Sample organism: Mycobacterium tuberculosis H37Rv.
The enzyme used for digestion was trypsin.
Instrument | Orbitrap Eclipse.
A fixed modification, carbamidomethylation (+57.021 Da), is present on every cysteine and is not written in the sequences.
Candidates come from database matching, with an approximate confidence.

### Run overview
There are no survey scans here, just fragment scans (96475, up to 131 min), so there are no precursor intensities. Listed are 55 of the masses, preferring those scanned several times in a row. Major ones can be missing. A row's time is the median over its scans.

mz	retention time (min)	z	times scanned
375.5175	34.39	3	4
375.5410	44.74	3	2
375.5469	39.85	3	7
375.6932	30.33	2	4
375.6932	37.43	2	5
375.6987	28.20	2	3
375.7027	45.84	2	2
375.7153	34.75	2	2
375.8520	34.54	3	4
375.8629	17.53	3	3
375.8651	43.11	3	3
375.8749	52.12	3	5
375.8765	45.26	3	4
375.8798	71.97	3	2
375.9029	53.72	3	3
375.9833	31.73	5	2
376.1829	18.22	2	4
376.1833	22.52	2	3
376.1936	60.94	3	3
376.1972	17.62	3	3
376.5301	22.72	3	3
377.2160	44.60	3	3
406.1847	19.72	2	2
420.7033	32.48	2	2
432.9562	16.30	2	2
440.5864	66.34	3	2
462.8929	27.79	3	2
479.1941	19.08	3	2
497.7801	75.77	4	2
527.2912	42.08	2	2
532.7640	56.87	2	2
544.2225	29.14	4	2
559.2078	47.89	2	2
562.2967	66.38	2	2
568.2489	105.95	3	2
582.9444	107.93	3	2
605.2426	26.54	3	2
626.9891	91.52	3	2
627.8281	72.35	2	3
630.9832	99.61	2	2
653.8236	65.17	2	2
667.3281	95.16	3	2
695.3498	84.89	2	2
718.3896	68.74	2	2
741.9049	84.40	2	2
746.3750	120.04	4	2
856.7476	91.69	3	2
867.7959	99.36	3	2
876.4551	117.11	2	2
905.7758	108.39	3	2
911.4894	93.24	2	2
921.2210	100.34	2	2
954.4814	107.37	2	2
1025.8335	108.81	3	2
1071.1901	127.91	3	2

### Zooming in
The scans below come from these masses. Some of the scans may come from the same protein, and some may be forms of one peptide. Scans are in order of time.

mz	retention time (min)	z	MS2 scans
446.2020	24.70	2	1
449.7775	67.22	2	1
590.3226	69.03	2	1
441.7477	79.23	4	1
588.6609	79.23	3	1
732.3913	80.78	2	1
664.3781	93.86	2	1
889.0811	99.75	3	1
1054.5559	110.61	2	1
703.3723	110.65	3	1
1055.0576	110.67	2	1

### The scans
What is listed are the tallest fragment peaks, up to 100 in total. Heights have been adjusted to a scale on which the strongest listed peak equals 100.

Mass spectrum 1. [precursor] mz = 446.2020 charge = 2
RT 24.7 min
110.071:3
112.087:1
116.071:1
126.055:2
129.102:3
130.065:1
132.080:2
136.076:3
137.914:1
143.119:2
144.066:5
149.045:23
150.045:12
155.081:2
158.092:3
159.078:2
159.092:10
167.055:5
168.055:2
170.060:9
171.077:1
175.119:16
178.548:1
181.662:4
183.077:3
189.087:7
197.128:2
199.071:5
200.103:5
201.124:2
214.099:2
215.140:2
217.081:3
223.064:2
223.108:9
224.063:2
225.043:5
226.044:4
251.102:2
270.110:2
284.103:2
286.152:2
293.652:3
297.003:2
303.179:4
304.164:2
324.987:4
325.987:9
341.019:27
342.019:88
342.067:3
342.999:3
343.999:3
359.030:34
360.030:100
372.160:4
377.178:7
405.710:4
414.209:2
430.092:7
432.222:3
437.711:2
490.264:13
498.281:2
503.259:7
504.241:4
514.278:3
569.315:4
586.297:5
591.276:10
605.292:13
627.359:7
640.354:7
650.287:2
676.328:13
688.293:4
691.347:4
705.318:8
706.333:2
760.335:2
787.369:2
Best candidate: WNSAEER, probability 0.90
From: Histidine N-alpha-methyltransferase (egtD, P9WN47)
Interpreted peaks: 175.119 y1; 304.164 y2; 504.241 y4; 591.276 y5; 705.318 y6; 158.092 y1-NH3; 286.152 y2-H2O; 688.293 y6-NH3; 284.103 b2-NH3; 112.087 imm R-NH3; 159.092 imm W
Probable co-eluting peptide: DTADISDR [z=2] - 217.081 b2; 377.178 y3; 490.264 y4; 605.292 y5; 676.328 y6

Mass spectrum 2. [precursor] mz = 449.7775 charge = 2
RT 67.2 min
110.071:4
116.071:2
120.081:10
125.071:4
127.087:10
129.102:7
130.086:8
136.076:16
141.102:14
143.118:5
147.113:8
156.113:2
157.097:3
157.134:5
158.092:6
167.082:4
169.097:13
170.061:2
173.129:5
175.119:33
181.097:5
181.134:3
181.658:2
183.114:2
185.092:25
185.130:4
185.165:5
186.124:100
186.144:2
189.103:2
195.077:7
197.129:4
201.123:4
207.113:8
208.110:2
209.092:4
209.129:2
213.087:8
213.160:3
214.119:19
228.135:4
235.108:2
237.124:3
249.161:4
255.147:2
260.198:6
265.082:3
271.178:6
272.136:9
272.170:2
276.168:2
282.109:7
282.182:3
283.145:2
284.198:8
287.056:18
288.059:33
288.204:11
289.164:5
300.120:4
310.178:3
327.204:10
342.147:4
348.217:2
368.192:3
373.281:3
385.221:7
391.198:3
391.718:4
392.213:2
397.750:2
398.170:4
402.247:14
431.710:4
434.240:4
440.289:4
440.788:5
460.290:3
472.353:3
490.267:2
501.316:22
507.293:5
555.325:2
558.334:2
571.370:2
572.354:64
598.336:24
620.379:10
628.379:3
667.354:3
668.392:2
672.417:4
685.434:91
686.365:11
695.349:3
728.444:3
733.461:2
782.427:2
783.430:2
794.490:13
Best candidate: NVLAVINR, probability 0.99
From: Histidine N-alpha-methyltransferase (egtD, P9WN47)
Interpreted peaks: 175.119 y1; 289.164 y2; 402.247 y3; 501.316 y4; 572.354 y5; 685.434 y6; 214.119 b2; 327.204 b3; 158.092 y1-NH3; 272.136 y2-NH3; 385.221 y3-NH3; 555.325 y5-NH3; 310.178 b3-NH3; 186.124 a2; 157.134 internal LA-CO; 185.130 internal LA; 185.165 internal VL-CO; 213.160 internal VL; 228.135 internal IN; 284.198 internal VLA

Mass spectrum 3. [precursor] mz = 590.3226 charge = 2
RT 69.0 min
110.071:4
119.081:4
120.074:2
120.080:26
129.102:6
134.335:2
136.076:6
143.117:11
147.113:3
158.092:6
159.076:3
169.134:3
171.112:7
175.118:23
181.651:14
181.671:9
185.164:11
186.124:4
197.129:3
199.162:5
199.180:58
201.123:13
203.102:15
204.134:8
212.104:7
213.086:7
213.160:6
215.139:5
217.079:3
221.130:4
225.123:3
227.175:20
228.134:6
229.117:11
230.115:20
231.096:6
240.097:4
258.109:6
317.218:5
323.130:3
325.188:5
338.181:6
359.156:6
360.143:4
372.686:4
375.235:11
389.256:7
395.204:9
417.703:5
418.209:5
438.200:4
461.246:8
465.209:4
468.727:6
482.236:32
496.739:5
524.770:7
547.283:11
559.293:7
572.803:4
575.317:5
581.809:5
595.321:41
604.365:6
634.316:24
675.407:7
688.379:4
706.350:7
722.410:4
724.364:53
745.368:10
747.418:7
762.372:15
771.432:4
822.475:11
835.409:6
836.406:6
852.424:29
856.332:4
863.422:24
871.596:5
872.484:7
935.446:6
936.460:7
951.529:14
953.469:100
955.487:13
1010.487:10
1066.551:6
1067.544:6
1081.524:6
Best candidate: LLTQELSGYR, probability 0.99
From: Probable conserved integral membrane protein (Rv1216c, O05317)
Interpreted peaks: 175.118 y1; 338.181 y2; 395.204 y3; 482.236 y4; 595.321 y5; 724.364 y6; 852.424 y7; 953.469 y8; 1066.551 y9; 227.175 b2; 158.092 y1-NH3; 465.209 y4-NH3; 706.350 y6-H2O; 468.727 y8-NH3^2+; 524.770 y9-H2O^2+; 199.180 a2; 581.809 precursor-NH3^2+; 197.129 internal LT-H2O; 201.123 internal LS; 212.104 internal TQ-H2O; 215.139 internal LT; 230.115 internal TQ; 240.097 internal QE-H2O; 258.109 internal QE; 359.156 internal TQE; 136.076 imm Y

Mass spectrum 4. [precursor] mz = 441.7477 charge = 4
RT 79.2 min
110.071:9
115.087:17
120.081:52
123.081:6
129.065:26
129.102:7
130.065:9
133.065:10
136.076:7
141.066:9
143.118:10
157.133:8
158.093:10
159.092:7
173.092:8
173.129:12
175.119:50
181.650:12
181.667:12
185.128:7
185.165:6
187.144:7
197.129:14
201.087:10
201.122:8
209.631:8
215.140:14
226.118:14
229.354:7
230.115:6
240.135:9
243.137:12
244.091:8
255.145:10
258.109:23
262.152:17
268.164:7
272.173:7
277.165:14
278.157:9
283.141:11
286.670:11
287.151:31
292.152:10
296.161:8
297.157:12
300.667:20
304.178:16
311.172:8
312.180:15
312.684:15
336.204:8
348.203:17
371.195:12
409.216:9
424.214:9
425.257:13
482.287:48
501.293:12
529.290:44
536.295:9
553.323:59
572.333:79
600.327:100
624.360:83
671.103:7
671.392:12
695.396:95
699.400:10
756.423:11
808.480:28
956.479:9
Best candidate: FRPQAVGAELAAAGLHR, probability 0.99
From: Histidine N-alpha-methyltransferase (egtD, P9WN47)
Interpreted peaks: 175.119 y1; 312.180 y2; 425.257 y3; 482.287 y4; 553.323 y5; 277.165 y5^2+; 624.360 y6; 312.684 y6^2+; 695.396 y7; 348.203 y7^2+; 808.480 y8; 304.178 b2; 201.122 b3^2+; 529.290 b4; 600.327 b5; 300.667 b5^2+; 699.400 b6; 756.423 b7; 158.093 y1-NH3; 536.295 y5-NH3; 287.151 b2-NH3; 292.152 b5-NH3^2+; 501.293 a4; 572.333 a5; 129.065 internal GA; 157.133 internal LA-CO; 173.092 internal AE-CO; 185.128 internal LA; 201.087 internal AE; 215.140 internal EL-CO; 226.118 internal PQ; 243.137 internal EL; 258.109 internal GAE; 297.157 internal PQA; 371.195 internal GAEL; 110.071 imm H; 120.081 imm F

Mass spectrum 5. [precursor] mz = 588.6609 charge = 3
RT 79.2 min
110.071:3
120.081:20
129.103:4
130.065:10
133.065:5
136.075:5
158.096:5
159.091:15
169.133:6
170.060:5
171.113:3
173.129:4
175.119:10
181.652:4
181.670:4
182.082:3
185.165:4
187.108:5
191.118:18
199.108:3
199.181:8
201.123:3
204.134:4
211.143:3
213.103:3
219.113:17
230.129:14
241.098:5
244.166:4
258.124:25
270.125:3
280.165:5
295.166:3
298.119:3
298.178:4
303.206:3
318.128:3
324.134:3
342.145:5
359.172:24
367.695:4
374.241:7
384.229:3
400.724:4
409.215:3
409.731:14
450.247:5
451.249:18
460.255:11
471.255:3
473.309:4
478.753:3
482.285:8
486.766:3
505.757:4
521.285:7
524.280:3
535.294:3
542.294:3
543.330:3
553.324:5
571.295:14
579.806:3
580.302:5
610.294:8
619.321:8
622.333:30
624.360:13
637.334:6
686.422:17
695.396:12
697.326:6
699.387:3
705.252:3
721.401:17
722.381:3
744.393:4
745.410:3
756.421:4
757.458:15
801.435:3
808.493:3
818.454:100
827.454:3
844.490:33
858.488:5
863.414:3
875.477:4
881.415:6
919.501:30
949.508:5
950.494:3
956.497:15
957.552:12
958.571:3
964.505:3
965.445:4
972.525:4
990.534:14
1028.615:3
Same neutral mass as scan 4, at another charge and at about the same time. Recurring here: that scan's b7, y1, y4, y5, y6 and y7.
Best candidate: FRPQAVGAELAAAGLHR, probability 0.99
From: Histidine N-alpha-methyltransferase (egtD, P9WN47)
Interpreted peaks: 175.119 y1; 482.285 y4; 553.324 y5; 624.360 y6; 695.396 y7; 756.421 b7; 827.454 b8; 956.497 b9; 478.753 b9^2+; 535.294 b10^2+; 460.255 y9-H2O^2+; 524.280 internal PQAVGA; 110.071 imm H; 120.081 imm F
Probable co-eluting peptide: WATPVTAFQR [z=2] - 258.124 b2; 359.172 b3; 450.247 y3; 521.285 y4; 622.333 y5; 721.401 y6; 818.454 y7; 919.501 y8; 990.534 y9

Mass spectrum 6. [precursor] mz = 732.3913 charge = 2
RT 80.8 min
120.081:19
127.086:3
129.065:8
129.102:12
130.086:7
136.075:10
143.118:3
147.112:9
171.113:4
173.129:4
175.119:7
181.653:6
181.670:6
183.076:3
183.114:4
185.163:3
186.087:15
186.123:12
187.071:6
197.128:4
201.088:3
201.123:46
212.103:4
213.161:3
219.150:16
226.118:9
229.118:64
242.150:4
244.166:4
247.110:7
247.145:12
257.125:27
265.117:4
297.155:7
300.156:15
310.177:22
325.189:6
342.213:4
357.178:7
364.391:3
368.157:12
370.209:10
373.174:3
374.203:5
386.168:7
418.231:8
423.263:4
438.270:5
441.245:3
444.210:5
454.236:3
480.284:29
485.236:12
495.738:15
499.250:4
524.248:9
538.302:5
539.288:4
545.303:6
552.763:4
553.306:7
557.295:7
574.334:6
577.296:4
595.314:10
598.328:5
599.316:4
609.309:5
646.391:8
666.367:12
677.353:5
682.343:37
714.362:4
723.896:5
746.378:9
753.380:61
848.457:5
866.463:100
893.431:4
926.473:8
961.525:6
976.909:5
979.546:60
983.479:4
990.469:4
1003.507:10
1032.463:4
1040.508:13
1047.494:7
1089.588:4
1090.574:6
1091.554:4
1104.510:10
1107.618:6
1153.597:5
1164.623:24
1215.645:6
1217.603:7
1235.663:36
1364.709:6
Best candidate: VEAGQILASDGLYK, probability 0.99
From: Probable conserved integral membrane protein (Rv1216c, O05317)
Interpreted peaks: 147.112 y1; 310.177 y2; 423.263 y3; 480.284 y4; 595.314 y5; 682.343 y6; 753.380 y7; 866.463 y8; 979.546 y9; 1107.618 y10; 1164.623 y11; 1235.663 y12; 1364.709 y13; 229.118 b2; 300.156 b3; 357.178 b4; 485.236 b5; 598.328 b6; 129.102 y1-H2O; 130.086 y1-NH3; 577.296 y5-H2O; 848.457 y8-H2O; 961.525 y9-H2O; 1089.588 y10-H2O; 1090.574 y10-NH3; 545.303 y10-H2O^2+; 201.123 a2; 129.065 internal AG; 143.118 internal GL-CO; 171.113 internal GL; 183.076 internal EA-H2O; 186.087 internal GQ; 201.088 internal EA; 242.150 internal QI; 257.125 internal AGQ; 370.209 internal AGQI; 373.174 internal SDGL; 386.168 internal EAGQ; 136.075 imm Y
Probable co-eluting peptide: FVLGGPM(ox)GDAGLTGR [z=2] - 175.119 y1; 247.145 b2; 574.334 y6; 746.378 y8; 990.469 y10; 1047.494 y11; 1104.510 y12; 1217.603 y13

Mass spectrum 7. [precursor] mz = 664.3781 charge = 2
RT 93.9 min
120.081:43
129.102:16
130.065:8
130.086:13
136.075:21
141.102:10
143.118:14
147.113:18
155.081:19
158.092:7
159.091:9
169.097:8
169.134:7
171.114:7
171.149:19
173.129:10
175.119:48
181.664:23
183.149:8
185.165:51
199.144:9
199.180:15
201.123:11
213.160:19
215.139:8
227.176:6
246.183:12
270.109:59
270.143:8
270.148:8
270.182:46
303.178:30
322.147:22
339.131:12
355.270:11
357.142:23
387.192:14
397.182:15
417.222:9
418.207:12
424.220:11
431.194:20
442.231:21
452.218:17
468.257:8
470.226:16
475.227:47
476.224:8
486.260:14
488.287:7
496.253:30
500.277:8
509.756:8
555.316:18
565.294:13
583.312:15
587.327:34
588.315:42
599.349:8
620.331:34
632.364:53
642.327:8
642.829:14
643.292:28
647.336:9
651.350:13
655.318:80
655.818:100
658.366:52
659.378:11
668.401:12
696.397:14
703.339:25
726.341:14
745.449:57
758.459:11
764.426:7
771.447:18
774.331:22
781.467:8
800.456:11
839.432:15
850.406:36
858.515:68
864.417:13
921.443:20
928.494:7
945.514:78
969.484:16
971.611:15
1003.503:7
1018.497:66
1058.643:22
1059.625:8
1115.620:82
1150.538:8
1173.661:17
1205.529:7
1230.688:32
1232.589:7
Best candidate: PGDSLLLGTDLVK, probability 0.99
From: Histidine N-alpha-methyltransferase (egtD, P9WN47)
Interpreted peaks: 147.113 y1; 246.183 y2; 632.364 y6; 745.449 y7; 858.515 y8; 971.611 y9; 1058.643 y10; 1173.661 y11; 1230.688 y12; 155.081 b2; 270.109 b3; 357.142 b4; 470.226 b5; 583.312 b6; 696.397 b7; 969.484 b10; 129.102 y1-H2O; 130.086 y1-NH3; 339.131 b4-H2O; 452.218 b5-H2O; 565.294 b6-H2O; 442.231 a5; 555.316 a6; 668.401 a7

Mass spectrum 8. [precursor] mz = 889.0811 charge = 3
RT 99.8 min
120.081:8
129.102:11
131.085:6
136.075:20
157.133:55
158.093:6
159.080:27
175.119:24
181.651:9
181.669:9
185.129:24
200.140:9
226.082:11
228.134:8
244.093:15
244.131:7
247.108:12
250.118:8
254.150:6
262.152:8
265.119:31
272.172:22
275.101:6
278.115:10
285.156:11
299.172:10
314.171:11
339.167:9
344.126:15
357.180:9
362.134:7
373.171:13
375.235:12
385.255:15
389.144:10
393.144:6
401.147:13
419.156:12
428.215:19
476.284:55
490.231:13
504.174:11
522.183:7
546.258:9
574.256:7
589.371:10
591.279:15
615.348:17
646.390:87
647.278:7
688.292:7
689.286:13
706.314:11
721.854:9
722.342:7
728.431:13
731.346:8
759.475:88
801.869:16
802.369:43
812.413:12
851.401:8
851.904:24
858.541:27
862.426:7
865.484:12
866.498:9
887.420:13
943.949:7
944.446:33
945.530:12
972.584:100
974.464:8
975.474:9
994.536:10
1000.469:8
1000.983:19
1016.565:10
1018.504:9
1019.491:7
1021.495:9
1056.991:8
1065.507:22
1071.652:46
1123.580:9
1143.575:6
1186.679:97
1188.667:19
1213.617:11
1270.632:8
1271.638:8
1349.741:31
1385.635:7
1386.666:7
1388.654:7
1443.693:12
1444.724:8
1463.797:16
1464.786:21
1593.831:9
Best candidate: EYSGVEINAVCGDFEEHLTEIPR with an M+1 precursor, probability 0.90 or EYSGVEIN(deam)AVCGDFEEHLTEIPR, probability 0.10
A deamidated peptide is hard to tell from a heavier isotope of the unmodified one.
From: Histidine N-alpha-methyltransferase (egtD, P9WN47)
Interpreted peaks (top candidate): 175.119 y1; 272.172 y2; 385.255 y3; 615.348 y5; 728.431 y6; 865.484 y7; 994.536 y8; 1123.580 y9; 1270.632 y10; 721.854 y12^2+; 801.869 y13^2+; 851.401 y14^2+; 943.949 y16^2+; 1000.469 y17^2+; 158.093 y1-NH3; 299.172 y5-H2O^2+; 275.101 b2-H2O; 362.134 b3-H2O; 419.156 b4-H2O; 647.278 b6-H2O; 265.119 a2; 120.081 imm F; 136.075 imm Y; 802.369 y13^2+ iso1; 851.904 y14^2+ iso1; 944.446 y16^2+ iso1; 1271.638 y10 iso1

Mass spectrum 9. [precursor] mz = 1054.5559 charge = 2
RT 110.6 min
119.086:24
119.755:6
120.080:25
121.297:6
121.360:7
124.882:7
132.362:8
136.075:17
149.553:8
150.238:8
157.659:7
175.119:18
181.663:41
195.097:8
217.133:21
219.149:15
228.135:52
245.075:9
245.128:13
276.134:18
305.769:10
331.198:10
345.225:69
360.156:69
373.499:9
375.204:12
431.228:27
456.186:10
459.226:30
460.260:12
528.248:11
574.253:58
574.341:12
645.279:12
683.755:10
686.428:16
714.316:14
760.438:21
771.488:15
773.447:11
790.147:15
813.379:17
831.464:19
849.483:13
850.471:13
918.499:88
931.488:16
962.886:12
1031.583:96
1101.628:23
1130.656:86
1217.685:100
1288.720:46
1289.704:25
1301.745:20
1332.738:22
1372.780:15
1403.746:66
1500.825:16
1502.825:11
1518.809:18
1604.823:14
Best candidate: FVPFDVDASVLSATATAIQR, probability 0.99
From: Histidine N-alpha-methyltransferase (egtD, P9WN47)
Interpreted peaks: 175.119 y1; 760.438 y7; 831.464 y8; 918.499 y9; 1031.583 y10; 1130.656 y11; 1217.685 y12; 1288.720 y13; 1403.746 y14; 1502.825 y15; 931.488 y18^2+; 219.149 a2; 217.133 internal PF-CO; 245.128 internal PF; 360.156 internal PFD; 459.226 internal VPFD; 574.253 internal PFDVD; 120.080 imm F

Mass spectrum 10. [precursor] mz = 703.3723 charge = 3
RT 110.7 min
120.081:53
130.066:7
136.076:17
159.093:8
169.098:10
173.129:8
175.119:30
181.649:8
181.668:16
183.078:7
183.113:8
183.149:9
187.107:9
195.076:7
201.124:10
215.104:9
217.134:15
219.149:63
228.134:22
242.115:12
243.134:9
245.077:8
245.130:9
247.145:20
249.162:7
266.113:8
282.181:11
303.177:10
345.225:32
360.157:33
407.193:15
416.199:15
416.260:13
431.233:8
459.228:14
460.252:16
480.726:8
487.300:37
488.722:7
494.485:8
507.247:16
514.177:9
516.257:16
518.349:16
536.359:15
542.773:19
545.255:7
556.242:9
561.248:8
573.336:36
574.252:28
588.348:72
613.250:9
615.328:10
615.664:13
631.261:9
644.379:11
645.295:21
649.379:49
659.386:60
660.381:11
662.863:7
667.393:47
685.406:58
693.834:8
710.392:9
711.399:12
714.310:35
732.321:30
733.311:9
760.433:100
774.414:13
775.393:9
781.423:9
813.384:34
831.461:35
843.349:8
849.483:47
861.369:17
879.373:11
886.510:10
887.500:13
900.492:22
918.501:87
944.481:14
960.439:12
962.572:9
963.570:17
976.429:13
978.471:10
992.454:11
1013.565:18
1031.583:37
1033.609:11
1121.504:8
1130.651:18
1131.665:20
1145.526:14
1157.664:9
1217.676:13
Same neutral mass as scan 9, at another charge and at about the same time. Shared peaks include that scan's y1, y7, y8, y9, y10, y11 and y12.
Best candidate: FVPFDVDASVLSATATAIQR, probability 0.99
From: Histidine N-alpha-methyltransferase (egtD, P9WN47)
Interpreted peaks: 175.119 y1; 303.177 y2; 416.260 y3; 487.300 y4; 588.348 y5; 659.386 y6; 760.433 y7; 831.461 y8; 918.501 y9; 1031.583 y10; 1130.651 y11; 1217.676 y12; 247.145 b2; 978.471 b9; 900.492 y9-H2O; 1013.565 y10-H2O; 960.439 b9-H2O; 219.149 a2; 360.157 internal PFD; 574.252 internal PFDVD; 120.081 imm F

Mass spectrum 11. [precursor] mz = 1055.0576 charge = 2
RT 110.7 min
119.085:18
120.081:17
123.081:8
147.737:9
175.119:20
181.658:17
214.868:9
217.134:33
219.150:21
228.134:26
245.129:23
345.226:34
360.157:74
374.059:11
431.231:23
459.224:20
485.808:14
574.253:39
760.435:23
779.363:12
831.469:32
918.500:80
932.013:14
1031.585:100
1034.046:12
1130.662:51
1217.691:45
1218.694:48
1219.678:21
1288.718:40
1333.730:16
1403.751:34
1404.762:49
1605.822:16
Best candidate: FVPFDVDASVLSATATAIQR with an M+1 precursor, probability 0.90
From: Histidine N-alpha-methyltransferase (egtD, P9WN47)
Interpreted peaks: 175.119 y1; 760.435 y7; 831.469 y8; 918.500 y9; 1031.585 y10; 1130.662 y11; 1217.691 y12; 1288.718 y13; 1403.751 y14; 219.150 a2; 217.134 internal PF-CO; 245.129 internal PF; 360.157 internal PFD; 459.224 internal VPFD; 574.253 internal PFDVD; 120.081 imm F; 1218.694 y12 iso1; 1404.762 y14 iso1

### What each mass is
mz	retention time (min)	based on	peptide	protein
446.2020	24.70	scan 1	WNSAEER	egtD
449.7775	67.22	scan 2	NVLAVINR	egtD
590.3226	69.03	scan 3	LLTQELSGYR	Probable conserved integral membrane protein (O05317)
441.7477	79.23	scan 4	FRPQAVGAELAAAGLHR	egtD
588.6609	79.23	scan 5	FRPQAVGAELAAAGLHR	egtD
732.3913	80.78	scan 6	VEAGQILASDGLYK	Probable conserved integral membrane protein (O05317)
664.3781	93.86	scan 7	PGDSLLLGTDLVK	egtD
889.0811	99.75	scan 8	EYSGVEINAVCGDFEEHLTEIPR with an M+1 precursor	egtD
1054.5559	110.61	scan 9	FVPFDVDASVLSATATAIQR	egtD
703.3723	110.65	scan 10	FVPFDVDASVLSATATAIQR	egtD
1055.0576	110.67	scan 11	FVPFDVDASVLSATATAIQR with an M+1 precursor	egtD

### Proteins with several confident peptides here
- Scans 1, 2, 4, 5, 7, 8, 9, 10 and 11: 6 peptides of Histidine N-alpha-methyltransferase (egtD, P9WN47). These scans cover residues 109-151, 185-197, 219-226, 243-249 and 287-303 of its 321 residues.
- Scans 3 and 6: 2 peptides of Probable conserved integral membrane protein (Rv1216c, O05317). These scans cover residues 140-153 and 200-209 of its 224 residues.